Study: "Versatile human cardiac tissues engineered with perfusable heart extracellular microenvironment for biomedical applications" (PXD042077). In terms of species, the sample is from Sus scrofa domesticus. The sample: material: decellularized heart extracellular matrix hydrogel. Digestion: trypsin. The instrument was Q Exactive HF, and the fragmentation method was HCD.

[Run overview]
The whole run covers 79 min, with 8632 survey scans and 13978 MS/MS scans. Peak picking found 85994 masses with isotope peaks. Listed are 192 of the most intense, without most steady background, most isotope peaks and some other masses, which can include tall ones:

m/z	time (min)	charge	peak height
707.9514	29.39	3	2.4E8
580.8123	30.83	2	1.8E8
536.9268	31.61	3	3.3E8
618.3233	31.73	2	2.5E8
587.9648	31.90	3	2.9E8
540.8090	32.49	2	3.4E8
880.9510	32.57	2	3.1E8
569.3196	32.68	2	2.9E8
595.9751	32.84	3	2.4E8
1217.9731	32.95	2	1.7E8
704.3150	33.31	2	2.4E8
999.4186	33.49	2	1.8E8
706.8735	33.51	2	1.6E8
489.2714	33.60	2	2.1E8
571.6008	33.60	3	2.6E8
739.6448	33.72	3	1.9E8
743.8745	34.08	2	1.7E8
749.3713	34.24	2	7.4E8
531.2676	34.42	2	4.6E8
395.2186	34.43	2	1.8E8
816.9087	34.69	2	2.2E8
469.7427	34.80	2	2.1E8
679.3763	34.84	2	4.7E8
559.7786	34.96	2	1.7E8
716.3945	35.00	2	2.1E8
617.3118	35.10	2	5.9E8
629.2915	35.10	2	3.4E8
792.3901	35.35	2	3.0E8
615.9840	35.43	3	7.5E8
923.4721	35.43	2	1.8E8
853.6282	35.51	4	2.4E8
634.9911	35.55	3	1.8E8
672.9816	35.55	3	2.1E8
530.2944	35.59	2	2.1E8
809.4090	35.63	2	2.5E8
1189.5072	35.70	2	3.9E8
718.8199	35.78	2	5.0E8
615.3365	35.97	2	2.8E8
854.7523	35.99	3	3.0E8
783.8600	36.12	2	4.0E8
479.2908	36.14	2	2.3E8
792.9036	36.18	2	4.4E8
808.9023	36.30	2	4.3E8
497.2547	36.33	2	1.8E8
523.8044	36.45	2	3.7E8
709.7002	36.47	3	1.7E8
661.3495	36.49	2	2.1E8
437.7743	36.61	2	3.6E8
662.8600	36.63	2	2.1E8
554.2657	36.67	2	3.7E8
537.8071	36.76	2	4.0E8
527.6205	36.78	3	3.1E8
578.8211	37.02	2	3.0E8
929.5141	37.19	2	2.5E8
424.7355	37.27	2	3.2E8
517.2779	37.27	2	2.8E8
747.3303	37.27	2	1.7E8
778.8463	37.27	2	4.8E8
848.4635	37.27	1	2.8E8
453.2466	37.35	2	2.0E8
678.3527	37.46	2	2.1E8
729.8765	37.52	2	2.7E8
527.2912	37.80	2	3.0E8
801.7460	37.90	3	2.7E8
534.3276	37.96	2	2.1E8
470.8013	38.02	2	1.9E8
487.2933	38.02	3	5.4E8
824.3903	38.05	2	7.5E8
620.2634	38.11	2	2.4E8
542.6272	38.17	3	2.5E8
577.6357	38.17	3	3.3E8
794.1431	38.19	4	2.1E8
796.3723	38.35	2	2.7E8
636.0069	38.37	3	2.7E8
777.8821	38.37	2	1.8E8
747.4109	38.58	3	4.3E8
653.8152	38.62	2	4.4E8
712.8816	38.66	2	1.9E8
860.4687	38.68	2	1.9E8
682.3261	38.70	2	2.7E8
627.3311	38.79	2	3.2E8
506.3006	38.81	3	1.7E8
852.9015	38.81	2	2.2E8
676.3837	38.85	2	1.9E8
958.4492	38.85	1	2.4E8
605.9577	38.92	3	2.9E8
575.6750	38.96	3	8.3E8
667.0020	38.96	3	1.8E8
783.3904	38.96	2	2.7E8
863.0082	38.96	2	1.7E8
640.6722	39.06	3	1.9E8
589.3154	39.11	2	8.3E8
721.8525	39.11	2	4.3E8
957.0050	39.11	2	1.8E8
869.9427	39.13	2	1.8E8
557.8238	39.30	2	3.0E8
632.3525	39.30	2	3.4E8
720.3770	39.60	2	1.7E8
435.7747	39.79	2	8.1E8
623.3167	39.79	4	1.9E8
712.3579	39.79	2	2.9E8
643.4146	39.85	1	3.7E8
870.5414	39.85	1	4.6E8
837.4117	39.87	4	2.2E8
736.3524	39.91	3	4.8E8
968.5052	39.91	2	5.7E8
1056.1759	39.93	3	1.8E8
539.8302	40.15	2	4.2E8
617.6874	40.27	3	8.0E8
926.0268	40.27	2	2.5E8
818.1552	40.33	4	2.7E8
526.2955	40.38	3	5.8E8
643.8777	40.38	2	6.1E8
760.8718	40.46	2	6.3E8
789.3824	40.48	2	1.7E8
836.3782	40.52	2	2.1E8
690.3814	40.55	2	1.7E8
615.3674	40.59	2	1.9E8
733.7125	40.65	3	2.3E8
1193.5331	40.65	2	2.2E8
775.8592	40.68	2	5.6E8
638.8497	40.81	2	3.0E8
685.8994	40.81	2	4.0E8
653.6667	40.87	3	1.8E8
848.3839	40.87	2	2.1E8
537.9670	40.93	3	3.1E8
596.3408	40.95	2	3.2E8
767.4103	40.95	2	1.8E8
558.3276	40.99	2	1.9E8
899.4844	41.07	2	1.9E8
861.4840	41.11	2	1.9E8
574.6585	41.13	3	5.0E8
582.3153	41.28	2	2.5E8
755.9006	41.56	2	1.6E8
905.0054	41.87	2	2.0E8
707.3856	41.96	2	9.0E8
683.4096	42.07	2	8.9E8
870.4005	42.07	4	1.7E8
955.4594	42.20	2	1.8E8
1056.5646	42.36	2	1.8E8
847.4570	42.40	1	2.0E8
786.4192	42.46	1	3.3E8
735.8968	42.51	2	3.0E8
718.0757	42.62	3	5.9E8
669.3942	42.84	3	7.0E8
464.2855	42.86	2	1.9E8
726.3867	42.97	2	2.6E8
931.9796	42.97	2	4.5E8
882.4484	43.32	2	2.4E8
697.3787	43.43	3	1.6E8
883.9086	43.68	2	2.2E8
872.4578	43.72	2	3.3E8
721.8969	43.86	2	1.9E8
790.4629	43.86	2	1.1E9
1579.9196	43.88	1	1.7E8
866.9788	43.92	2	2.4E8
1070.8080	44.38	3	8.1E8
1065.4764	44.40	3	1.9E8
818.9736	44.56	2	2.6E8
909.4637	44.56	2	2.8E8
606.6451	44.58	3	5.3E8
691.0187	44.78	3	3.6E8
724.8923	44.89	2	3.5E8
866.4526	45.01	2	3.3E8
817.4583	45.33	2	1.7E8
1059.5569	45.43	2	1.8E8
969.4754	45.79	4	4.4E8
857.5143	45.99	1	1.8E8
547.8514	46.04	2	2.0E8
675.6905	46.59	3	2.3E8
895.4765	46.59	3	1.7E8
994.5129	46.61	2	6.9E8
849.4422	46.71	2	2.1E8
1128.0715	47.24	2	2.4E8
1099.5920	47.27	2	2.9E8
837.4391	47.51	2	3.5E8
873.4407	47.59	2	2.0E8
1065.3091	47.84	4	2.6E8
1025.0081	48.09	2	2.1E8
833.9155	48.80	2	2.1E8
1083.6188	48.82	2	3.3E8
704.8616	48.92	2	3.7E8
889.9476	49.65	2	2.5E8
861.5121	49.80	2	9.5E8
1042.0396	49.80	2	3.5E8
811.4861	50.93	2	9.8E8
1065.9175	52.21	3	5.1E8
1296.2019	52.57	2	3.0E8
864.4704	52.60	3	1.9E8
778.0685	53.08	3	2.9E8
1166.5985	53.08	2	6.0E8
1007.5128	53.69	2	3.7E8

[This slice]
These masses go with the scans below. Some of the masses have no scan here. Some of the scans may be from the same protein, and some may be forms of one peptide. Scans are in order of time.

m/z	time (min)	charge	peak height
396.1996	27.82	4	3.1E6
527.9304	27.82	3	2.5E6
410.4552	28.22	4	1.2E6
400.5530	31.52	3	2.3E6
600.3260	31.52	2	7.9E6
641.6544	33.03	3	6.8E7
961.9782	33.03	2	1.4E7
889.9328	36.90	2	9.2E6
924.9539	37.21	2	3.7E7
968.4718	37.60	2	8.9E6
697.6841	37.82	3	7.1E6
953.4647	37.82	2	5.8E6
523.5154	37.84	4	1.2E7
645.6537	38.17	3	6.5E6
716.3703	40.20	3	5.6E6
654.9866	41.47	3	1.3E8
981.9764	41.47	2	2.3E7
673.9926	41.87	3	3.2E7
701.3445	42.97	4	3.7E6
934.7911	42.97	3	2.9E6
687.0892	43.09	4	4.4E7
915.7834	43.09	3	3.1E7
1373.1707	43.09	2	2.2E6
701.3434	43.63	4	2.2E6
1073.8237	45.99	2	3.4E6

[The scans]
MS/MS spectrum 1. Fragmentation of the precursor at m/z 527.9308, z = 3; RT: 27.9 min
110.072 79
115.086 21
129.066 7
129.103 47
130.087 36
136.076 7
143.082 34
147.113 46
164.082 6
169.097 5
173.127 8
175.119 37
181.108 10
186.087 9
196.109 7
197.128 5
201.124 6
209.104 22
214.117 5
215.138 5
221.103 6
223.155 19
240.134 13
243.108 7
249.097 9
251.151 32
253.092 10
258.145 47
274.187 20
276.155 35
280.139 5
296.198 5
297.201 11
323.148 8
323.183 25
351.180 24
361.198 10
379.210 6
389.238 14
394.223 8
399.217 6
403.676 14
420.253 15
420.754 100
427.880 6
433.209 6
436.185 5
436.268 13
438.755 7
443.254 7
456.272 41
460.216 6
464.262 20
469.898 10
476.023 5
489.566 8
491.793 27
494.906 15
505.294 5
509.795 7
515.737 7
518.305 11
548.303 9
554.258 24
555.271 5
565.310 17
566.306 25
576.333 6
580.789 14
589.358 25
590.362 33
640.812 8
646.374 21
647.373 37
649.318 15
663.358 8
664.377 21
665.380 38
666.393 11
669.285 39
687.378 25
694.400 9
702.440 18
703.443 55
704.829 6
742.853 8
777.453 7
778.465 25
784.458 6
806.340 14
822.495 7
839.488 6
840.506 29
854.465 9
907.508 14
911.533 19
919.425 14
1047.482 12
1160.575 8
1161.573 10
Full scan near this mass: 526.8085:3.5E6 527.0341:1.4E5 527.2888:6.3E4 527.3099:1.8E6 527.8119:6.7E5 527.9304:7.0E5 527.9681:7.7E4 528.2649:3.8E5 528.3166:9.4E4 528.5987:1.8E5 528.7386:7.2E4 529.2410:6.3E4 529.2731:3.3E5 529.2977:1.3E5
Peptide call: VGQHLQLHDTYDR, 99%
Ions assigned:
ion	m/z
y1	175.119
y4	554.258
y5	669.285
y6	806.340
y6(2+)	403.676
y7	919.425
y7(2+)	460.216
y8	1047.482
y9	1160.575
y9(2+)	580.789
y10(2+)	649.318
y12(3+)	494.906
b6	663.358
y3-NH3	436.185
y8-NH3(2+)	515.737
y10-NH3(2+)	640.812
y11-NH3(2+)	704.829
a2	129.103
int GQH	323.148
int QHL	379.210
immonium H	110.072
immonium Y	136.076
y9 M+1	1161.573
Another precursor seems to contribute: AAAHLTVIEK [z=2] - b2 143.082, y1 147.113, b3 214.117, y2 276.155, b4 351.180, y3 389.238, b5 464.262, b6 565.310, y5 589.358, b7 664.377, y6 702.440

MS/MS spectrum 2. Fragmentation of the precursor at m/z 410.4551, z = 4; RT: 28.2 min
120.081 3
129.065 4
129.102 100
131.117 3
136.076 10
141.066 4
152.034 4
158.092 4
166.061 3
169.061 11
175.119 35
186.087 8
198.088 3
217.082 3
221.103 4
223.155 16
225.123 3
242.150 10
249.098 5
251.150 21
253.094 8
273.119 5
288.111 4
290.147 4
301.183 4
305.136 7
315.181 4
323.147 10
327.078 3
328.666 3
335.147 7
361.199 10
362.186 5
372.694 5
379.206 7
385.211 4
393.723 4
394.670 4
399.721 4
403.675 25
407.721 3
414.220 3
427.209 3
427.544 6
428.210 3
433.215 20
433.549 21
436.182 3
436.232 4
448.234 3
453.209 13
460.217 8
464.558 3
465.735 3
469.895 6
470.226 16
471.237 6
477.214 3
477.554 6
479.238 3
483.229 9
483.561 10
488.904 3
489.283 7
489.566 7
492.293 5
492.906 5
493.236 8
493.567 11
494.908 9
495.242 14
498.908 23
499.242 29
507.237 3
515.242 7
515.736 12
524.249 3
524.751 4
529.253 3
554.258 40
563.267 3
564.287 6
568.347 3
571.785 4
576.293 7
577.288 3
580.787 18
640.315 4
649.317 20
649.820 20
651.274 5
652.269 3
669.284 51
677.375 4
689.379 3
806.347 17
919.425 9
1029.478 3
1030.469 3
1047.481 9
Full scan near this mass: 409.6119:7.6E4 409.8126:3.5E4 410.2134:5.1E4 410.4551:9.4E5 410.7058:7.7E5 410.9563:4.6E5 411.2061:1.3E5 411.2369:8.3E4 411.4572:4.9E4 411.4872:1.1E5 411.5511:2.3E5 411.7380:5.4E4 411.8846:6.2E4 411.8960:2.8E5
Relative to scan 1, this peptide measures about 57.02 Da heavier. Recurring here: scan 1's y6, y6(2+), y7, y7(2+), y8, y9(2+), y10(2+) and y12(3+).
Peptide call: [+57.0215]-VGQHLQLHDTYDR, 65%
Ions assigned:
ion	m/z
y1	175.119
y2	290.147
y3	453.209
y4	554.258
y5	669.284
y5(2+)	335.147
y6	806.347
y6(2+)	403.675
y7	919.425
y7(2+)	460.217
y8	1047.481
y8(2+)	524.249
y9(2+)	580.787
y10(2+)	649.317
y10(3+)	433.215
y12(3+)	494.908
b4	479.238
b12(3+)	488.904
y1-NH3	158.092
y2-NH3	273.119
y3-NH3	436.182
y5-H2O	651.274
y6-H2O(2+)	394.670
y8-H2O	1029.478
y8-NH3	1030.469
y8-H2O(2+)	515.242
y8-NH3(2+)	515.736
y9-H2O(2+)	571.785
y10-H2O(2+)	640.315
a1	129.102
int GQ	186.087
int DT	217.082
int HL-CO	223.155
int LQ	242.150
int HL	251.150
int HD	253.094
int GQH	323.147
int QHL	379.206
int GQHL	436.232
int HLQL	492.293
immonium Y	136.076
y10(3+) M+1	433.549
y12(3+) M+1	495.242
y10(2+) M+1	649.820

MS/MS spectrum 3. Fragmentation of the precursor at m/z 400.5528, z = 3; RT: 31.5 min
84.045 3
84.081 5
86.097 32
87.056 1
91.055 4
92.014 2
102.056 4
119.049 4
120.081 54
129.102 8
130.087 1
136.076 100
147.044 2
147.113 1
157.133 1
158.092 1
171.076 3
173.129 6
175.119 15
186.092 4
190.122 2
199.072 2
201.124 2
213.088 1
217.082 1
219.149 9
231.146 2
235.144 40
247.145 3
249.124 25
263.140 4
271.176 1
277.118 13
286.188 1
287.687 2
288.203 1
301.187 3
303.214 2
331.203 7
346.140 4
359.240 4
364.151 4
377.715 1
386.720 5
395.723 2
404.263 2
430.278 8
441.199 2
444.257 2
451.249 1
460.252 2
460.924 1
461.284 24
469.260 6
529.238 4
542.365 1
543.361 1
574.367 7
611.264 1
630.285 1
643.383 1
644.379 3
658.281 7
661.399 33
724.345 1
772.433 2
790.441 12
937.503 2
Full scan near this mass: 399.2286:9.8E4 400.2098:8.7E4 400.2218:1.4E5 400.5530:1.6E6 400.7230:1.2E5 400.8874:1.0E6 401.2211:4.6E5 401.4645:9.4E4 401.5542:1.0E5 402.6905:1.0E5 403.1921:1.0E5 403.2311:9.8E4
Peptide call: YVFESIGTKR, 99%
Ions assigned:
ion	m/z
y1	175.119
y2	303.214
y3	404.263
y4	461.284
y4(2+)	231.146
y5	574.367
y5(2+)	287.687
y6	661.399
y6(2+)	331.203
y7	790.441
y7(2+)	395.723
y8	937.503
y8(2+)	469.260
b2	263.140
y1-NH3	158.092
y2-NH3	286.188
y4-NH3	444.257
y6-H2O	643.383
y6-NH3	644.379
y7-H2O	772.433
y7-H2O(2+)	386.720
y8-H2O(2+)	460.252
a2	235.144
int SI-CO	173.129
int ES-H2O	199.072
int SI	201.124
int ES	217.082
int VF-CO	219.149
int VF	247.145
int FE-CO	249.124
int FE	277.118
int FES-H2O	346.140
int FES	364.151
immonium E-H2O	84.045
immonium K-NH3	84.081
immonium L/I	86.097
immonium E	102.056
immonium F	120.081
immonium Y	136.076

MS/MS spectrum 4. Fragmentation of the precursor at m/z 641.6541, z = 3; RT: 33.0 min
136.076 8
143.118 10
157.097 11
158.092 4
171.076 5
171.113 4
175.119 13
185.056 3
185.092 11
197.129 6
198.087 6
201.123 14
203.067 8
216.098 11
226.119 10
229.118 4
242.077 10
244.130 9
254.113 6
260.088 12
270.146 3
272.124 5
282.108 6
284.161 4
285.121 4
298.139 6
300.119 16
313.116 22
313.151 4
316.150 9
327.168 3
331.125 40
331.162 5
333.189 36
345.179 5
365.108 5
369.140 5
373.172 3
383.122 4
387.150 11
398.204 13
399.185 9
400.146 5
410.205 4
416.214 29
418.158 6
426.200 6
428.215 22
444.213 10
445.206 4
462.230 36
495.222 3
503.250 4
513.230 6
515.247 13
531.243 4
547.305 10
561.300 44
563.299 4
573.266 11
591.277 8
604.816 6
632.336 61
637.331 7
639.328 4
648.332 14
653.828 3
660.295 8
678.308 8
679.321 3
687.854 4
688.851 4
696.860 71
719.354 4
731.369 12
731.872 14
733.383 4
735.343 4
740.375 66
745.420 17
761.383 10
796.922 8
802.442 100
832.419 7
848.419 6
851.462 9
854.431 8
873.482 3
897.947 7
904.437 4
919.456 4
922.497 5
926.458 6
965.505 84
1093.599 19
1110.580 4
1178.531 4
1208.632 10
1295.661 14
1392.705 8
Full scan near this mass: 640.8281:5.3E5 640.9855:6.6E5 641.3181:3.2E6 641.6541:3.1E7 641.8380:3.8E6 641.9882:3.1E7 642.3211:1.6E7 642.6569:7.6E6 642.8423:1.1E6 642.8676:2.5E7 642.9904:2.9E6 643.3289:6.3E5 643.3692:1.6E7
Peptide call: AGSDISPSDKYGLAVEGTR, 99%
Ions assigned:
ion	m/z
y1	175.119
y3	333.189
y4	462.230
y5	561.300
y6	632.336
y7	745.420
y8	802.442
y9	965.505
y10	1093.599
y10(2+)	547.305
y11	1208.632
y11(2+)	604.816
y12	1295.661
y12(2+)	648.332
y13	1392.705
y13(2+)	696.860
y14(2+)	740.375
y15(2+)	796.922
y16(2+)	854.431
y17(2+)	897.947
y18(2+)	926.458
b3	216.098
b4	331.125
b5	444.213
b6	531.243
b12	1178.531
b15(2+)	731.369
y1-NH3	158.092
y4-NH3	445.206
y12-H2O(2+)	639.328
y13-H2O(2+)	687.854
b3-H2O	198.087
b4-H2O	313.116
b5-H2O	426.200
b6-H2O	513.230
a5	416.214
int GL-CO	143.118
int SP-CO	157.097
int GL	171.113
int SD-H2O	185.056
int SP	185.092
int IS	201.123
int SD	203.067
int DI	229.118
int GSD-H2O	242.077
int DK	244.130
int SPS-H2O	254.113
int GSD	260.088
int SPS	272.124
int PSD-H2O	282.108
int SDI-H2O	298.139
int PSD	300.119
int SDK-H2O	313.151
int SDI	316.150
int SDK	331.162
int GSDI	373.172
int SPSD	387.150
int PSDK	428.215
int PSDKY	591.277
immonium Y	136.076
b15(2+) M+1	731.872
Another precursor seems to contribute: ATSTATLYVEAR [z=2] - y5 637.331, y7 851.462, y8 922.497, y10 1110.580

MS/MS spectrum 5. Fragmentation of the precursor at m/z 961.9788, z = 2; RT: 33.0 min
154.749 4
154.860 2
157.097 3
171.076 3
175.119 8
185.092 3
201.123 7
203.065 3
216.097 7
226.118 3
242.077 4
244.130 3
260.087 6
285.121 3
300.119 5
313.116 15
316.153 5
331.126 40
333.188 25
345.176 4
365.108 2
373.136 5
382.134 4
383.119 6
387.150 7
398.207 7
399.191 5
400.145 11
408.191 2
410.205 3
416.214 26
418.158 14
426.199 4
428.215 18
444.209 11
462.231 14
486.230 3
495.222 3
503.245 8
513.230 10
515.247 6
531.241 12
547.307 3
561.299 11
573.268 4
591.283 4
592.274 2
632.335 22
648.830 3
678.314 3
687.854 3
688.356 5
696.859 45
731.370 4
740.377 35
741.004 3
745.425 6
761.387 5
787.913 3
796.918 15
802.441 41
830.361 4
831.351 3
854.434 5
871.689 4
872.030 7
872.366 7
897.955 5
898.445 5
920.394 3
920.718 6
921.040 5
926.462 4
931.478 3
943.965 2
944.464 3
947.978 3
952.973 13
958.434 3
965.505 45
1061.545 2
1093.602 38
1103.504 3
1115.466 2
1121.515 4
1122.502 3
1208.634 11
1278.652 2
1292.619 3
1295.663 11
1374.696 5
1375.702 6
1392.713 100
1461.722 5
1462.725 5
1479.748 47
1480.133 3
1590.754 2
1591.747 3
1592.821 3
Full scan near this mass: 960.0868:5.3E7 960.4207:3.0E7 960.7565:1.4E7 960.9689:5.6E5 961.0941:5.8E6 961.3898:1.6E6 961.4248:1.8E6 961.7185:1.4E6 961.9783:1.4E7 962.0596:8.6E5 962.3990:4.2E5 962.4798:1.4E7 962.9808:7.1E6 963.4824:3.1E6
The same neutral mass as scan 4, at another charge and at about the same time. Shared peaks include that scan's y12, y13, y13(2+), y14(2+), y15(2+), y16(2+), y17(2+) and y18(2+).
Peptide call: AGSDISPSDKYGLAVEGTR, 99%
Ions assigned:
ion	m/z
y1	175.119
y3	333.188
y4	462.231
y5	561.299
y6	632.335
y7	745.425
y8	802.441
y9	965.505
y10	1093.602
y10(2+)	547.307
y11	1208.634
y12	1295.663
y13	1392.713
y13(2+)	696.859
y14	1479.748
y14(2+)	740.377
y15	1592.821
y15(2+)	796.918
y16(2+)	854.434
y17(2+)	897.955
y18(2+)	926.462
b3	216.097
b4	331.126
b5	444.209
b6	531.241
b9	830.361
b11	1121.515
b15	1461.722
b15(2+)	731.370
b16	1590.754
y13-H2O	1374.696
y13-NH3	1375.702
y13-H2O(2+)	687.854
y13-NH3(2+)	688.356
y14-NH3	1462.725
y15-H2O(2+)	787.913
b4-H2O	313.116
b5-H2O	426.199
b6-H2O	513.230
b11-H2O	1103.504
a5	416.214
a6	503.245
p-H2O(2+)	952.973
int SP-CO	157.097
int SP	185.092
int IS	201.123
int SD	203.065
int GSD-H2O	242.077
int DK	244.130
int GSD	260.087
int PSD	300.119
int SDI	316.153
int SPSD	387.150
int PSDK	428.215
b16 M+1	1591.747

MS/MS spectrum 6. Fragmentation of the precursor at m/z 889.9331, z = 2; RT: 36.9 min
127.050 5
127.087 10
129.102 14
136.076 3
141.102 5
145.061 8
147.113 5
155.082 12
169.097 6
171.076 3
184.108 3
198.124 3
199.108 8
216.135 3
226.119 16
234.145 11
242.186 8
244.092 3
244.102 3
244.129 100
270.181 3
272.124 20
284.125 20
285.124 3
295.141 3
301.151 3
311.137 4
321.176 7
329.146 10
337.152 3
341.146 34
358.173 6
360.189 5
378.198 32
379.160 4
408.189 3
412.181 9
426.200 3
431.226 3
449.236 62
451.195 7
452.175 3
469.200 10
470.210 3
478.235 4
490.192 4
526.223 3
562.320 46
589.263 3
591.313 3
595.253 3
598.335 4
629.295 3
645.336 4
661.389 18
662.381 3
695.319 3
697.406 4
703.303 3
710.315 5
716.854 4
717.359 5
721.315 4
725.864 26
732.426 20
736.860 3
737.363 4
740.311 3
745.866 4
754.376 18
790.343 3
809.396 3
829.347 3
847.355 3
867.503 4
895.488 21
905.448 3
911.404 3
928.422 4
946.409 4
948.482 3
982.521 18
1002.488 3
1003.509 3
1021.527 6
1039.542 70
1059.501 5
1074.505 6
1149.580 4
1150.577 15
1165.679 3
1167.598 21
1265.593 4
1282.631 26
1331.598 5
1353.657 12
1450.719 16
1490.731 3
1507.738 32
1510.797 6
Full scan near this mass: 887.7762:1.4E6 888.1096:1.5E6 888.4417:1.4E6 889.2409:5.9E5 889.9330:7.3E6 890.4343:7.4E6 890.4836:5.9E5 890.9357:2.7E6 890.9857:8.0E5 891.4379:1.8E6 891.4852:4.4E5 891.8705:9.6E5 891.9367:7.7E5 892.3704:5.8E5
Peptide call: [+57.0215]-DVGPADQGSYAVIAGSSK, 40% or D[+57.0215]VGPADQGSYAVIAGSSK, 15%
The doubt is over which residue is modified.
Ions assigned for the first candidate:
ion	m/z
y1	147.113
y2	234.145
y3	321.176
y4	378.198
y5	449.236
y6	562.320
y7	661.389
y8	732.426
y9	895.488
y10	982.521
y11	1039.542
y12	1167.598
y13	1282.631
y14	1353.657
y15	1450.719
y15(2+)	725.864
y16	1507.738
y16(2+)	754.376
b2	272.124
b3	329.146
b4	426.200
y1-H2O	129.102
y2-H2O	216.135
y4-H2O	360.189
y5-H2O	431.226
y11-H2O	1021.527
y12-H2O	1149.580
y12-NH3	1150.577
y13-NH3	1265.593
y15-H2O(2+)	716.854
y16-NH3(2+)	745.866
b3-H2O	311.137
b4-H2O	408.189
a1	145.061
a2	244.129
a3	301.151
int GP-CO	127.087
int PA-CO	141.102
int GP	155.082
int PA	169.097
int GPA	226.119
int DQ	244.092
int PAD	284.125
int GPAD	341.146
int GSYA	379.160
int PADQ	412.181
immonium Y	136.076
y15-H2O(2+) M+1	717.359

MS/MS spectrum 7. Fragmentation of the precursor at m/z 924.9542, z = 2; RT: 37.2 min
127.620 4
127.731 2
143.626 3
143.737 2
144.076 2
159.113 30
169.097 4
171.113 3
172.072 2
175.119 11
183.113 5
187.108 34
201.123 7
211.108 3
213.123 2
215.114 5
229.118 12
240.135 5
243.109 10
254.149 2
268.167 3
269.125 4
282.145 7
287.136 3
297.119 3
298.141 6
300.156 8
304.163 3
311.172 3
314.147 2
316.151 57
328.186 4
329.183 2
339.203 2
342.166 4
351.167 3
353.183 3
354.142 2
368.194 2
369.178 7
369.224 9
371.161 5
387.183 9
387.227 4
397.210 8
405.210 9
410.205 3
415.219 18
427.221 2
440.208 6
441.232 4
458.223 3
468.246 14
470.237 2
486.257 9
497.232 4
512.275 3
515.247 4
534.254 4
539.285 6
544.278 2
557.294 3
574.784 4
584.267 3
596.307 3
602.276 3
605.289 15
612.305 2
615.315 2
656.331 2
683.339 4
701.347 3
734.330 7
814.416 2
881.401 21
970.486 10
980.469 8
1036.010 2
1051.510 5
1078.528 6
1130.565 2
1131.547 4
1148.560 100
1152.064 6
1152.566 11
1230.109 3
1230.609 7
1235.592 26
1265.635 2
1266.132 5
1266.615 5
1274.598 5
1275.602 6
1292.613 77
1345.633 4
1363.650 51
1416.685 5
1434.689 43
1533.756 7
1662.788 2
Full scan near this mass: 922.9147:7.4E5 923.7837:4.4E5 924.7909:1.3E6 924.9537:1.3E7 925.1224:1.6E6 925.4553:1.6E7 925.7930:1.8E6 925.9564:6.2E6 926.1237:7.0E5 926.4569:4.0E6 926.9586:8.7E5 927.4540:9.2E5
Peptide call: SVEVAAGSPAVFEAETER, 99%
Ions assigned:
ion	m/z
y1	175.119
y2	304.163
y3	405.210
y4	534.254
y5	605.289
y6	734.330
y7	881.401
y8	980.469
y9	1051.510
y10	1148.560
y10(2+)	574.784
y11	1235.592
y12	1292.613
y13	1363.650
y14	1434.689
y15	1533.756
y16	1662.788
b2	187.108
b3	316.151
b4	415.219
b5	486.257
b6	557.294
b8	701.347
y2-NH3	287.136
y12-H2O	1274.598
y13-H2O	1345.633
y14-H2O	1416.685
b2-H2O	169.097
b3-H2O	298.141
b4-H2O	397.210
b5-H2O	468.246
b6-H2O	539.285
b7-H2O	596.307
b8-H2O	683.339
a2	159.113
a4	387.227
int VA	171.113
int VE-CO	201.123
int VE-H2O	211.108
int VE	229.118
int PAV	268.167
int EVA-H2O	282.145
int EVA	300.156
int VEV	328.186
int PAVFE	544.278
int PAVFEA	615.315
y12-H2O M+1	1275.602

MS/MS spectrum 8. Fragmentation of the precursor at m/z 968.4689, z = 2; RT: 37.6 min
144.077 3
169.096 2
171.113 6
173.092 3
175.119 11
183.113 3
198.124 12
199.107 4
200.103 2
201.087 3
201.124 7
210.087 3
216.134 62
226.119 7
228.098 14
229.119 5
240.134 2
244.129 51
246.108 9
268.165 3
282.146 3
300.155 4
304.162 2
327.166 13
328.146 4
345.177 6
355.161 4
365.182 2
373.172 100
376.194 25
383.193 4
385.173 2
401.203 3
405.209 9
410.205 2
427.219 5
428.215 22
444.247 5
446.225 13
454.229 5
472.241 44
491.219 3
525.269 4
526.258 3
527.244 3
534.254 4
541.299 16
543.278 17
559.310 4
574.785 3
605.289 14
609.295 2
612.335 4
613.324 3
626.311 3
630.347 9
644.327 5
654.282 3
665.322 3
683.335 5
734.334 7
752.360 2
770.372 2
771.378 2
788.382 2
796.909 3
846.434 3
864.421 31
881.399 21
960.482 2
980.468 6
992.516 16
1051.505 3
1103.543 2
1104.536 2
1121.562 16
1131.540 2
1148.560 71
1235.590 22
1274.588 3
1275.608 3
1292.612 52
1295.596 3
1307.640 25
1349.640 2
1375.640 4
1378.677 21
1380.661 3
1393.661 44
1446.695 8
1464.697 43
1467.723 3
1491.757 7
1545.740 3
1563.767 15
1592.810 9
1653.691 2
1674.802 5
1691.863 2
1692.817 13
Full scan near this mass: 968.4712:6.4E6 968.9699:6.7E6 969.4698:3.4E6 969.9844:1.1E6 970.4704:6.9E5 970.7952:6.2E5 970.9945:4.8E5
Peptide call: [+57.0215]-SVEVATGSPAVFEAETER, 65%
Ions assigned:
ion	m/z
y1	175.119
y2	304.162
y3	405.209
y4	534.254
y5	605.289
y6	734.334
y7	881.399
y8	980.468
y9	1051.505
y9(2+)	526.258
y10	1148.560
y10(2+)	574.785
y11	1235.590
y12	1292.612
y13	1393.661
y14	1464.697
y15	1563.767
y16	1692.817
b2	244.129
b3	373.172
b4	472.241
b5	543.278
b6	644.327
b8	788.382
y10-NH3	1131.540
y11-H2O(2+)	609.295
y13-H2O	1375.640
y14-H2O	1446.695
y16-H2O	1674.802
b2-H2O	226.119
b3-H2O	355.161
b4-H2O	454.229
b5-H2O	525.269
b6-H2O	626.311
b7-H2O	683.335
b8-H2O	770.372
a2	216.134
a3	345.177
a4	444.247
int PA	169.096
int VA	171.113
int AT	173.092
int EA	201.087
int VE-CO	201.124
int TGS-H2O	228.098
int VE	229.119
int TGS	246.108
int PAV	268.165
int EVA-H2O	282.146
int EVA	300.155
int EVAT	401.203
b8-H2O M+1	771.378

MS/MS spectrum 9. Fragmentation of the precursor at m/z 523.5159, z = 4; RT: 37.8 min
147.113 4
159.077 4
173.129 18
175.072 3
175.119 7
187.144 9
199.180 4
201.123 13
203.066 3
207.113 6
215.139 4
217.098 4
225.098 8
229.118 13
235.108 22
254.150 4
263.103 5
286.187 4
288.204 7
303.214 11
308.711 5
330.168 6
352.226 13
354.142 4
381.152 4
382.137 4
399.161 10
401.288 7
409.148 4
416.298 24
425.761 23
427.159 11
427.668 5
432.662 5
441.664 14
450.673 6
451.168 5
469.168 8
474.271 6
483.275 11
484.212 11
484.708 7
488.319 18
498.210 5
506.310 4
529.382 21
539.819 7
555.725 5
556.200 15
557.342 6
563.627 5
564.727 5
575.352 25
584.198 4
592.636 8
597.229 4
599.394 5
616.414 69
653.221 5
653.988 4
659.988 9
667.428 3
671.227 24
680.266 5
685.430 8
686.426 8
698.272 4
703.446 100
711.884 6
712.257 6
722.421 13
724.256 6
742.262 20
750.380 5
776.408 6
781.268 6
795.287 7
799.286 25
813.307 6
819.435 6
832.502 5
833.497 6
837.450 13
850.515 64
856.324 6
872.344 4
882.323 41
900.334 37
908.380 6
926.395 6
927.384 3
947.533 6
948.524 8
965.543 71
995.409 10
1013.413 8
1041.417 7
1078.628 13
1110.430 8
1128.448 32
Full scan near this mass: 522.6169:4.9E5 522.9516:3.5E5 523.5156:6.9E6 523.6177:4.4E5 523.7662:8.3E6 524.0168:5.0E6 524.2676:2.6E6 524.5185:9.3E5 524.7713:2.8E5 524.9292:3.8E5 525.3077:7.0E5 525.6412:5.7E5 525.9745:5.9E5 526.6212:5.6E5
Peptide call: ISDSHEDAGTLDFSSLLRK, 99%
Ions assigned:
ion	m/z
y1	147.113
y2	303.214
y3	416.298
y4	529.382
y5	616.414
y5(2+)	308.711
y6	703.446
y6(2+)	352.226
y7	850.515
y7(2+)	425.761
y8	965.543
y8(2+)	483.275
y9	1078.628
y9(2+)	539.819
y13(2+)	711.884
y14(2+)	776.408
y15(3+)	563.627
y16(3+)	592.636
y18(3+)	659.988
b2	201.123
b10	1013.413
y2-NH3	286.187
y5-NH3	599.394
y6-H2O	685.430
y6-NH3	686.426
y7-H2O	832.502
y7-NH3	833.497
y8-H2O	947.533
y8-NH3	948.524
y8-H2O(2+)	474.271
b10-H2O	995.409
b10-H2O(2+)	498.210
a2	173.129
int GT	159.077
int SS	175.072
int TL-CO	187.144
int SD	203.066
int FS-CO	207.113
int TL	215.139
int FS-H2O	217.098
int SH	225.098
int LD	229.118
int FS	235.108
int DF	263.103
int TLD	330.168
int SHE	354.142
int HED	382.137
int SDSH	427.159
int DSHE	469.168

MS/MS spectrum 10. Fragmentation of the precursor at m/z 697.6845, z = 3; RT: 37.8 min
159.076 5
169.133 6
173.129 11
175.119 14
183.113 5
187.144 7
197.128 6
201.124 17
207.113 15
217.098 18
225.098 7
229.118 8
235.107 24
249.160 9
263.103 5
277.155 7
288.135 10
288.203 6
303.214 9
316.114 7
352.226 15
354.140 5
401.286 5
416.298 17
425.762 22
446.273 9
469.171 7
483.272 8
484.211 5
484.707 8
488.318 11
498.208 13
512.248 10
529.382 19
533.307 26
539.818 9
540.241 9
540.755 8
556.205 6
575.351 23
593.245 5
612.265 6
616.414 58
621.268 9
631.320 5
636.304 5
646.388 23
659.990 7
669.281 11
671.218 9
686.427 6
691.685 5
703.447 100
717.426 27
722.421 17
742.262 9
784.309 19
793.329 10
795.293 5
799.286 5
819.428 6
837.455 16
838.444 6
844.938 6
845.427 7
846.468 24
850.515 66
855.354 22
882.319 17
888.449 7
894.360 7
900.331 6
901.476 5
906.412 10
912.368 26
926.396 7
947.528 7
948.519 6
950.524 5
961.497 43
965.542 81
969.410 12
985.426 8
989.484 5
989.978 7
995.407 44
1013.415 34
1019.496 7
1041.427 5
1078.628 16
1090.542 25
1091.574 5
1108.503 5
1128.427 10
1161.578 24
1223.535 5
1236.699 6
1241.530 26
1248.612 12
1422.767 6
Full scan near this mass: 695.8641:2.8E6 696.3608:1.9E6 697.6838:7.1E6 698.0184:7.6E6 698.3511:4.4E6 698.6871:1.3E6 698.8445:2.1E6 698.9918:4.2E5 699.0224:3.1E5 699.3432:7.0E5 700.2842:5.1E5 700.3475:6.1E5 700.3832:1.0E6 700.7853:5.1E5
Same neutral mass as scan 9, in a different charge state and at about the same time. Recurring here: that scan's y6(2+), y7, y7(2+), y8, y8(2+), y9, y9(2+) and y18(3+).
Peptide call: ISDSHEDAGTLDFSSLLRK, 99%
Ions assigned:
ion	m/z
y2	303.214
y3	416.298
y4	529.382
y5	616.414
y6	703.447
y6(2+)	352.226
y7	850.515
y7(2+)	425.762
y8	965.542
y8(2+)	483.272
y9	1078.628
y9(2+)	539.818
y11	1236.699
y13	1422.767
y15(2+)	844.938
y16(2+)	888.449
y18(2+)	989.484
y18(3+)	659.990
b2	201.124
b5	540.241
b6	669.281
b7	784.309
b8	855.354
b9	912.368
b10	1013.415
b12	1241.530
b12(2+)	621.268
y6-NH3	686.427
y8-H2O	947.528
y8-NH3	948.519
b2-H2O	183.113
b9-H2O	894.360
b10-H2O	995.407
b10-H2O(2+)	498.208
b11-H2O	1108.503
b12-H2O(2+)	612.265
a2	173.129
a5	512.248
a10	985.426
p-H2O(3+)	691.685
int GT	159.076
int FS-CO	207.113
int FS-H2O	217.098
int SH	225.098
int LD	229.118
int FS	235.107
int DF	263.103
int EDA	316.114
int SHE	354.140
int DSHE	469.171
y18(2+) M+1	989.978

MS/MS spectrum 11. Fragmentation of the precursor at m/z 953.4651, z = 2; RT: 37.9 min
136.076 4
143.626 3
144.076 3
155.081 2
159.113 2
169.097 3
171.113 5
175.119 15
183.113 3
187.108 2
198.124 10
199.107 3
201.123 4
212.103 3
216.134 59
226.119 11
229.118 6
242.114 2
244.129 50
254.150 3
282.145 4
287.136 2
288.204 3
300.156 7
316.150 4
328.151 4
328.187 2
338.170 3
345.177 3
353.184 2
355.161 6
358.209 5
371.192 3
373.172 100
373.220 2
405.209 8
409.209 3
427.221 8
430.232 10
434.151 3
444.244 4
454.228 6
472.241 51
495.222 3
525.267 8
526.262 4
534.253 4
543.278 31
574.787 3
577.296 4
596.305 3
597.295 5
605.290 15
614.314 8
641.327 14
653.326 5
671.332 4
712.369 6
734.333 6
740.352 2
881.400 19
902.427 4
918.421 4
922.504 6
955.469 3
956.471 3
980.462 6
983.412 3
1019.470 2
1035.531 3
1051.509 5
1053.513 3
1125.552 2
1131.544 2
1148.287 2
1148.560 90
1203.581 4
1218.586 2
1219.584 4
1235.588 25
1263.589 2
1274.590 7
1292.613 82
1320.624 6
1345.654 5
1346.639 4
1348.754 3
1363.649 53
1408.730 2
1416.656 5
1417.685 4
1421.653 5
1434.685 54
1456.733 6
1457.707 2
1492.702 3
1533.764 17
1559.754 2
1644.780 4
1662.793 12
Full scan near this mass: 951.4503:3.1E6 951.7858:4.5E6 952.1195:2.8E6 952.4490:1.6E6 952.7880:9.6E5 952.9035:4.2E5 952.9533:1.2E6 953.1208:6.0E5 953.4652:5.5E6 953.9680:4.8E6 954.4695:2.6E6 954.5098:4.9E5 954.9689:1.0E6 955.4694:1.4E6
Compared with scan 7, the neutral mass is about 57.02 Da heavier. Recurring here: scan 7's y10, y10(2+), y11, y12, y13, y14, y15 and y16. Moved by the same mass: that scan's b2 to 244.129, b3 to 373.172, b4 to 472.241, b5 to 543.278, b6 to 614.314.
Peptide call: [+57.0215]-SVEVAAGSPAVFEAETER, 50%
Ions assigned:
ion	m/z
y1	175.119
y3	405.209
y4	534.253
y5	605.290
y6	734.333
y7	881.400
y8	980.462
y9	1051.509
y9(2+)	526.262
y10	1148.560
y10(2+)	574.787
y11	1235.588
y12	1292.613
y13	1363.649
y14	1434.685
y15	1533.764
y16	1662.793
b2	244.129
b3	373.172
b4	472.241
b5	543.278
b6	614.314
b7	671.332
y2-NH3	287.136
y16-H2O	1644.780
b2-H2O	226.119
b3-H2O	355.161
b4-H2O	454.228
b5-H2O	525.267
b6-H2O	596.305
b7-H2O	653.326
b8-H2O	740.352
a2	216.134
a3	345.177
a4	444.244
int PA	169.097
int VA	171.113
int VE-CO	201.123
int VE	229.118
int GSP	242.114
int EVA-H2O	282.145
int EVA	300.156
int VEV	328.187
int EVAA	371.192

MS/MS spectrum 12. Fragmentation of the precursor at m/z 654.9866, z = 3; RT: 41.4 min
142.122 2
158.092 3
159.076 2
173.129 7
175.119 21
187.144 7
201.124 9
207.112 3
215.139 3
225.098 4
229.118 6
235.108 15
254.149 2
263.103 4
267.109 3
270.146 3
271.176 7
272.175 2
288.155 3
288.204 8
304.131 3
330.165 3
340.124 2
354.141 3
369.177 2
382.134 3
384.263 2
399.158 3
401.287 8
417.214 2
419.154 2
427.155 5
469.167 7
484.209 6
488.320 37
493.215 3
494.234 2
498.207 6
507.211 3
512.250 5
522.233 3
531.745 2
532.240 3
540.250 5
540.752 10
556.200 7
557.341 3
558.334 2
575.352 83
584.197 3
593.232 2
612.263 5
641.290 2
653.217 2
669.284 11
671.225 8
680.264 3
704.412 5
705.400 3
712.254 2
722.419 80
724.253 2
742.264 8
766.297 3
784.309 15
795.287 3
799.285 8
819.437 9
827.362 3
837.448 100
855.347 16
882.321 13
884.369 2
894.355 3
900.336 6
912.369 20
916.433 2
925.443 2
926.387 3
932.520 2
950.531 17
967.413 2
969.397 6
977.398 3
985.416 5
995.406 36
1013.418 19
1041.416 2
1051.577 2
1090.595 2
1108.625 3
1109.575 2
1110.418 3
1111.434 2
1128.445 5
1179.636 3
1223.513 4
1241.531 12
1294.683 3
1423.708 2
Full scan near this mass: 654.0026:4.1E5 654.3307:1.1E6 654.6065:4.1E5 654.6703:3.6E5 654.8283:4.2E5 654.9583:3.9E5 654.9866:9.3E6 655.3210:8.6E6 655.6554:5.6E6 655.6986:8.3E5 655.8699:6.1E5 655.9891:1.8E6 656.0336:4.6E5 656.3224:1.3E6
Relative to scan 10, this peptide measures about 128.09 Da lighter. Shared peaks include scan 10's b2, b6, b7, b8, b9, b10 and b12. Moved by the same mass: scan 10's y2 to 175.119 (y1 here), y3 to 288.204 (y2 here), y4 to 401.287 (y3 here), y5 to 488.320 (y4 here), y6 to 575.352 (y5 here).
Peptide call: ISDSHEDAGTLDFSSLLR, 99%
Ions assigned:
ion	m/z
y1	175.119
y2	288.204
y3	401.287
y4	488.320
y5	575.352
y6	722.419
y7	837.448
y8	950.531
y9	1051.577
y11	1179.636
y13	1423.708
b2	201.124
b6	669.284
b7	784.309
b8	855.347
b9	912.369
b10	1013.418
b10(2+)	507.211
b12	1241.531
y1-NH3	158.092
y2-NH3	271.176
y3-NH3	384.263
y5-H2O	557.341
y6-H2O	704.412
y6-NH3	705.400
y7-H2O	819.437
y8-H2O	932.520
y10-H2O	1090.595
y17-H2O(2+)	916.433
b5-H2O	522.233
b7-H2O	766.297
b9-H2O	894.355
b10-H2O	995.406
b10-H2O(2+)	498.207
b12-H2O	1223.513
b12-H2O(2+)	612.263
a2	173.129
a3	288.155
a6	641.290
a9	884.369
a10	985.416
int GT	159.076
int TL-CO	187.144
int FS-CO	207.112
int TL	215.139
int SH	225.098
int LD	229.118
int FS	235.108
int DF	263.103
int HE	267.109
int TLD	330.165
int DSH	340.124
int SHE	354.141
int HED	382.134
int SDSH	427.155
int DSHE	469.167

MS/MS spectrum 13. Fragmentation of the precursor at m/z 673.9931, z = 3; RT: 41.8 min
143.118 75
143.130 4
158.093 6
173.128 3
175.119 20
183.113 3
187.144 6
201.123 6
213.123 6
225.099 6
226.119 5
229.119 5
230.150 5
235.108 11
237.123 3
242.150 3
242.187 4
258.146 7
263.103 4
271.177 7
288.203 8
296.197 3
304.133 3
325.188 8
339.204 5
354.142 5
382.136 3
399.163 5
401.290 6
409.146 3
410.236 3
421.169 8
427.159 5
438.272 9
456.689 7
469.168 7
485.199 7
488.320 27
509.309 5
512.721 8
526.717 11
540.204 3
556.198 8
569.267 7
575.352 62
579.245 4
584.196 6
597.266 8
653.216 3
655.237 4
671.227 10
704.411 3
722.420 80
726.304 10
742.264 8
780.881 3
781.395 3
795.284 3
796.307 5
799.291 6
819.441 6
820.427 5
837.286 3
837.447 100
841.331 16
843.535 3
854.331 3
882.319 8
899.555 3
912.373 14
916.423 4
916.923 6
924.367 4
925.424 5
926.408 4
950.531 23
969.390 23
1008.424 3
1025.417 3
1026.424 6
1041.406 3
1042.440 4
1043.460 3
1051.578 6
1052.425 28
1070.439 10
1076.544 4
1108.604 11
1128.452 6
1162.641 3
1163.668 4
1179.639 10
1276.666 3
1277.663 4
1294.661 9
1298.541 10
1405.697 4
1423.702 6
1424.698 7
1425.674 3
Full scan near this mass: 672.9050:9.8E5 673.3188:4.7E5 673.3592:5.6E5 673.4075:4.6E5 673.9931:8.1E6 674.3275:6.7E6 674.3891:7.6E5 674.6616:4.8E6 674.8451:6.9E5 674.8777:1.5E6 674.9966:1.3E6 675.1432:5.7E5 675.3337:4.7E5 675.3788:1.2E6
Against scan 12, the neutral mass is about 57.02 Da heavier. The peaks in common include that scan's y4, y5, y6, y7, y8, y9, y11 and y13. Shifted by that mass: scan 12's b2 to 258.146, b6 to 726.304, b7 to 841.331, b8 to 912.373, b9 to 969.390.
Peptide call: [+57.0215]-ISDSHEDAGTLDFSSLLR, 60% or ISDSH[+57.0215]EDAGTLDFSSLLR, 15%
The doubt is over which residue is modified.
Ions assigned for the first candidate:
ion	m/z
y1	175.119
y2	288.203
y3	401.290
y4	488.320
y5	575.352
y6	722.420
y7	837.447
y8	950.531
y9	1051.578
y10	1108.604
y11	1179.639
y12	1294.661
y13	1423.702
y14(2+)	780.881
y17(2+)	925.424
b2	258.146
b5	597.266
b6	726.304
b7	841.331
b7(2+)	421.169
b8	912.373
b8(2+)	456.689
b9	969.390
b9(2+)	485.199
b10	1070.439
b12	1298.541
y1-NH3	158.093
y2-NH3	271.177
y6-H2O	704.411
y7-H2O	819.441
y7-NH3	820.427
y12-H2O	1276.666
y13-H2O	1405.697
y17-H2O(2+)	916.423
y17-NH3(2+)	916.923
b10-H2O	1052.425
b10-H2O(2+)	526.717
a1	143.118
a2	230.150
a5	569.267
a10	1042.440
int SL-CO	173.128
int SL-H2O	183.113
int SL	201.123
int SH	225.099
int LD	229.119
int FS	235.108
int DF	263.103
int SHE	354.142
int HED	382.136
int SDSH	427.159
int DSHE	469.168
y12-H2O M+1	1277.663
y13 M+1	1424.698

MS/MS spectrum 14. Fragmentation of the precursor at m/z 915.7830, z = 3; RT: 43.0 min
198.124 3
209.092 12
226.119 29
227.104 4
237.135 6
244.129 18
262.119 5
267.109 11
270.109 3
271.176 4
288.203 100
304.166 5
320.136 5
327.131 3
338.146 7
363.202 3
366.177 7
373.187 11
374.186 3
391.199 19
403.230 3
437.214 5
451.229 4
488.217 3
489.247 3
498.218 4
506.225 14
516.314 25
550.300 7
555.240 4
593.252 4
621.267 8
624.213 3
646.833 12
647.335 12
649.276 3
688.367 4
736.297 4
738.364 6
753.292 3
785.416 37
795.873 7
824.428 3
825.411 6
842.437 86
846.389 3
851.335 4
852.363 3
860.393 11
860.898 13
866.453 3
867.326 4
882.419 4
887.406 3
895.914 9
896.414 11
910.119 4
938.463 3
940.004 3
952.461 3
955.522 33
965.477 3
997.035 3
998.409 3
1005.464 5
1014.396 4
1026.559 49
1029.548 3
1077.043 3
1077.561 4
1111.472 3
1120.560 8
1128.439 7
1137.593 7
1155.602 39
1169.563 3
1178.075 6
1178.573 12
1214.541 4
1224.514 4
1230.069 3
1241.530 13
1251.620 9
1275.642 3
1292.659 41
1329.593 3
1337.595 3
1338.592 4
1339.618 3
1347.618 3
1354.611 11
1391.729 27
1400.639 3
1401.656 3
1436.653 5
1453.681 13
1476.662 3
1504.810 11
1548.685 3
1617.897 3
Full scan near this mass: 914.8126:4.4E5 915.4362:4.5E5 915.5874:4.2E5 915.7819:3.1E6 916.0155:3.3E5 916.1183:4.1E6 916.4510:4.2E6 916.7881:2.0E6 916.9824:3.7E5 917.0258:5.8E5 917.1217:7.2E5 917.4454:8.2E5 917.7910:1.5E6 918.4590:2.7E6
Peptide call: DKFDSC[+57.0215]NFNLIVHEAIGPGDLDLR, 99%
Ions assigned:
ion	m/z
y2	288.203
y3	403.230
y4	516.314
y6	688.367
y7	785.416
y8	842.437
y9	955.522
y10	1026.559
y11	1155.602
y12	1292.659
y12(2+)	646.833
y13	1391.729
y14	1504.810
y15	1617.897
y17(2+)	940.004
y18(2+)	997.035
y19(2+)	1077.043
y20(2+)	1120.560
y21(2+)	1178.075
y22(2+)	1251.620
b2	244.129
b3	391.199
b4	506.225
b5	593.252
b6	753.292
b7	867.326
b8	1014.396
b9	1128.439
b10	1241.530
b10(2+)	621.267
b11	1354.611
b12	1453.681
b13(2+)	795.873
b14(2+)	860.393
b15(2+)	895.914
b16(2+)	952.461
y2-NH3	271.176
y8-H2O	824.428
y8-NH3	825.411
y11-H2O	1137.593
y12-NH3	1275.642
y21-NH3(2+)	1169.563
b2-H2O	226.119
b2-NH3	227.104
b3-H2O	373.187
b4-H2O	488.217
b11-NH3	1337.595
b12-NH3	1436.653
b15-NH3(2+)	887.406
a3	363.202
int VH	237.135
int NF	262.119
int HE	267.109
int PGD	270.109
int HEA-H2O	320.136
int GPGD	327.131
int HEA	338.146
int VHE	366.177
int VHEA	437.214
int HEAI	451.229
int NFNL	489.247
int PGDLD	498.218
y12(2+) M+1	647.335
b14(2+) M+1	860.898
b15(2+) M+1	896.414
y21(2+) M+1	1178.573
b11-NH3 M+1	1338.592

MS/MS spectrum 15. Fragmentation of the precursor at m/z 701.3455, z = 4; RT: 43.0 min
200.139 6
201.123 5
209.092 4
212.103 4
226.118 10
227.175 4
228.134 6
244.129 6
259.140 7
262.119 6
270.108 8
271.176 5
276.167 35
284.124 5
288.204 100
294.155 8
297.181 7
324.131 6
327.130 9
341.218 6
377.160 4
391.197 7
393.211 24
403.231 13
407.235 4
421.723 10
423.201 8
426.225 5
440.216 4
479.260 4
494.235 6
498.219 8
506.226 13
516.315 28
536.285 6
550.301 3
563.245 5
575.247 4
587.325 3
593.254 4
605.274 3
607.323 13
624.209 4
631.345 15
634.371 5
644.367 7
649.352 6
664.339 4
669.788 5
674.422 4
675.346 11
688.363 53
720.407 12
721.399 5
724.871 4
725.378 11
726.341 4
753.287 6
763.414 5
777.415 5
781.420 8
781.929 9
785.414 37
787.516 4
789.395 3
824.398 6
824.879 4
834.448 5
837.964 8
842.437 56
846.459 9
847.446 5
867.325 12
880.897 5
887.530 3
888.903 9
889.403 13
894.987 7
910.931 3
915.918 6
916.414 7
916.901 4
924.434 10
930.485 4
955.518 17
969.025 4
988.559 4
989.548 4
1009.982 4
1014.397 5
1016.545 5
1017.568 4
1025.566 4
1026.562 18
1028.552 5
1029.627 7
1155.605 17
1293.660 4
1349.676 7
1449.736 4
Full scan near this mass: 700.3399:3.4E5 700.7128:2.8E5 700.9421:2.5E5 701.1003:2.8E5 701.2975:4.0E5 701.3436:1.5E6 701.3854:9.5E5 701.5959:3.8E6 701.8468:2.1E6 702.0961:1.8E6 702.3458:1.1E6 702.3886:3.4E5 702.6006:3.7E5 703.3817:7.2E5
Compared with scan 14, the neutral mass is about 57.03 Da heavier. Shared peaks include scan 14's y3, y4, y6, y7, y8, y9, y10 and y11. Shifted by that mass, divided by the ion's charge: that scan's b14(2+) to 888.903, b15(2+) to 924.434, y12 to 1349.676, y12(2+) to 675.346.
Peptide call: DKFDSC[+57.0215]NFNLIVH[+57.0215]EAIGPGDLDLR, 90%
Ions assigned:
ion	m/z
y2	288.204
y3	403.231
y4	516.315
y5	631.345
y6	688.363
y7	785.414
y7(2+)	393.211
y8	842.437
y8(2+)	421.723
y9	955.518
y10	1026.562
y11	1155.605
y12	1349.676
y12(2+)	675.346
y13(2+)	724.871
y14(2+)	781.420
y15(2+)	837.964
y16(2+)	894.987
b2	244.129
b3	391.197
b4	506.226
b5	593.254
b6	753.287
b7	867.325
b8	1014.397
b14(2+)	888.903
b15(2+)	924.434
y2-NH3	271.176
y18-H2O(2+)	1016.545
b2-H2O	226.118
b5-H2O	575.247
b15-NH3(2+)	915.918
int NL-CO	200.139
int GPG	212.103
int LI	227.175
int NL	228.134
int NF	262.119
int PGD	270.108
int VH[+57.0215]	294.155
int H[+57.0215]E	324.131
int GPGD	327.130
int NLI	341.218
int VH[+57.0215]E	423.201
int VH[+57.0215]EA	494.235
int PGDLD	498.219
int IVH[+57.0215]E	536.285
b14(2+) M+1	889.403
b15-NH3(2+) M+1	916.414

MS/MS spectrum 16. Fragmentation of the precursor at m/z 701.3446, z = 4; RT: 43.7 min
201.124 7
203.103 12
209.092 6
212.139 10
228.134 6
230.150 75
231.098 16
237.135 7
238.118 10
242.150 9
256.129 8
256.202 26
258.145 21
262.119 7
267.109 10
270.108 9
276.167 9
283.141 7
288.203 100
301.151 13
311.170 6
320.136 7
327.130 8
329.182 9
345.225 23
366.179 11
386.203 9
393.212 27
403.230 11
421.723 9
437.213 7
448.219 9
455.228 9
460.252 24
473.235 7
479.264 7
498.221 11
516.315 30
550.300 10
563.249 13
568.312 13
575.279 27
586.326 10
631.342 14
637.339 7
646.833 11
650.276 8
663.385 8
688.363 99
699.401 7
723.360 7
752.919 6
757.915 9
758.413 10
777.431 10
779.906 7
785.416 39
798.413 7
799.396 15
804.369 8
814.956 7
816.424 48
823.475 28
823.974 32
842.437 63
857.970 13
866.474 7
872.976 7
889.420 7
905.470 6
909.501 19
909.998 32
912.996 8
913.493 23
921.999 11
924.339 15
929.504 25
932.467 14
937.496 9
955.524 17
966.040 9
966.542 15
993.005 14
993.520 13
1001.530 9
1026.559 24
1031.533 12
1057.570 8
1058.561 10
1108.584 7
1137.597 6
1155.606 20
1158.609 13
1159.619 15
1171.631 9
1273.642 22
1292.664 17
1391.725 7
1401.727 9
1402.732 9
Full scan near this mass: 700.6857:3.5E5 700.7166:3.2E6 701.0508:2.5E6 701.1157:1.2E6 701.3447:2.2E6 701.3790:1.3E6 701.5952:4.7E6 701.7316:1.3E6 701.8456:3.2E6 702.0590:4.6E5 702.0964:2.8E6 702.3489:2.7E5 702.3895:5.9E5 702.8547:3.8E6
Same precursor as scan 15. A modification may sit on another residue here, which would move the fragments between the two sites. Shared peaks include that scan's y6, y7, y7(2+), y8, y8(2+), y9, y10 and y11.
Peptide call: [+57.0215]-DKFDSC[+57.0215]NFNLIVHEAIGPGDLDLR, 75%
Ions assigned:
ion	m/z
y2	288.203
y3	403.230
y4	516.315
y5	631.342
y6	688.363
y7	785.416
y7(2+)	393.212
y8	842.437
y8(2+)	421.723
y9	955.524
y10	1026.559
y11	1155.606
y12	1292.664
y12(2+)	646.833
y13	1391.725
y16(2+)	866.474
b2	301.151
b3	448.219
b4	563.249
b5	650.276
y3-NH3	386.203
y11-H2O	1137.597
b2-H2O	283.141
int AIG	242.150
int PGD	270.108
int GPGD	327.130
int VHE	366.179
int VHEA	437.213
int IVHE	479.264
int PGDLD	498.221

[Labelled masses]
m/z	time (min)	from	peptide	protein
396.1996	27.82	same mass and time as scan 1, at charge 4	VGQHLQLHDTYDR	Myosin-binding protein C, cardiac-type (A0A8D0VYE9)
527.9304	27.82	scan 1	VGQHLQLHDTYDR	Myosin-binding protein C, cardiac-type (A0A8D0VYE9)
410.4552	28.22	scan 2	[+57.0215]-VGQHLQLHDTYDR (uncertain)	Myosin-binding protein C, cardiac-type (A0A8D0VYE9), if the peptide is right
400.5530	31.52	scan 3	YVFESIGTKR	a variant or close relative of Myosin-binding protein C, cardiac-type (A0A8D0VYE9)
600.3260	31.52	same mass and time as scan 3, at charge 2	YVFESIGTKR	a variant or close relative of Myosin-binding protein C, cardiac-type (A0A8D0VYE9)
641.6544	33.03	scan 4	AGSDISPSDKYGLAVEGTR	Myosin-binding protein C, cardiac-type (A0A8D0VYE9)
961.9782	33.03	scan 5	AGSDISPSDKYGLAVEGTR	Myosin-binding protein C, cardiac-type (A0A8D0VYE9)
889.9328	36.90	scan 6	[+57.0215]-DVGPADQGSYAVIAGSSK (only a guess)	Myosin-binding protein C, cardiac-type (A0A8D0VYE9), if the peptide is right
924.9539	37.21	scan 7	SVEVAAGSPAVFEAETER	a variant or close relative of Myosin-binding protein C, cardiac-type (A0A8D0VYE9)
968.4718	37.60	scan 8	[+57.0215]-SVEVATGSPAVFEAETER (uncertain)	Myosin-binding protein C, cardiac-type (A0A8D0VYE9), if the peptide is right
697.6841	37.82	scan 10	ISDSHEDAGTLDFSSLLRK	Myosin-binding protein C, cardiac-type (A0A8D0VYE9)
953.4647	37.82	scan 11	[+57.0215]-SVEVAAGSPAVFEAETER (uncertain)	a variant or close relative of Myosin-binding protein C, cardiac-type (A0A8D0VYE9), if the peptide is right
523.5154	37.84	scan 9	ISDSHEDAGTLDFSSLLRK	Myosin-binding protein C, cardiac-type (A0A8D0VYE9)
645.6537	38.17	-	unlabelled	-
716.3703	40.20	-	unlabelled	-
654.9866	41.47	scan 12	ISDSHEDAGTLDFSSLLR	Myosin-binding protein C, cardiac-type (A0A8D0VYE9)
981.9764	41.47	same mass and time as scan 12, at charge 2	ISDSHEDAGTLDFSSLLR	Myosin-binding protein C, cardiac-type (A0A8D0VYE9)
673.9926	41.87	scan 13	[+57.0215]-ISDSHEDAGTLDFSSLLR (uncertain)	Myosin-binding protein C, cardiac-type (A0A8D0VYE9), if the peptide is right
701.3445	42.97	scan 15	DKFDSC[+57.0215]NFNLIVH[+57.0215]EAIGPGDLDLR	Myosin-binding protein C, cardiac-type (A0A8D0VYE9)
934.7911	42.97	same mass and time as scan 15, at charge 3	DKFDSC[+57.0215]NFNLIVH[+57.0215]EAIGPGDLDLR	Myosin-binding protein C, cardiac-type (A0A8D0VYE9)
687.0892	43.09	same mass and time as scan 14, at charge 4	DKFDSC[+57.0215]NFNLIVHEAIGPGDLDLR	Myosin-binding protein C, cardiac-type (A0A8D0VYE9)
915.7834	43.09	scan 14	DKFDSC[+57.0215]NFNLIVHEAIGPGDLDLR	Myosin-binding protein C, cardiac-type (A0A8D0VYE9)
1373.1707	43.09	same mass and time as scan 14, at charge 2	DKFDSC[+57.0215]NFNLIVHEAIGPGDLDLR	Myosin-binding protein C, cardiac-type (A0A8D0VYE9)
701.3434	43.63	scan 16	[+57.0215]-DKFDSC[+57.0215]NFNLIVHEAIGPGDLDLR (uncertain)	Myosin-binding protein C, cardiac-type (A0A8D0VYE9), if the peptide is right
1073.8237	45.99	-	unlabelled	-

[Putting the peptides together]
- Scans 1, 3, 4, 5, 7, 9, 10, 12, 14 and 15: 7 peptides of Myosin-binding protein C, cardiac-type (A0A8D0VYE9) or of its close relatives. Scans 2, 6, 8, 11, 13 and 16 may belong here too.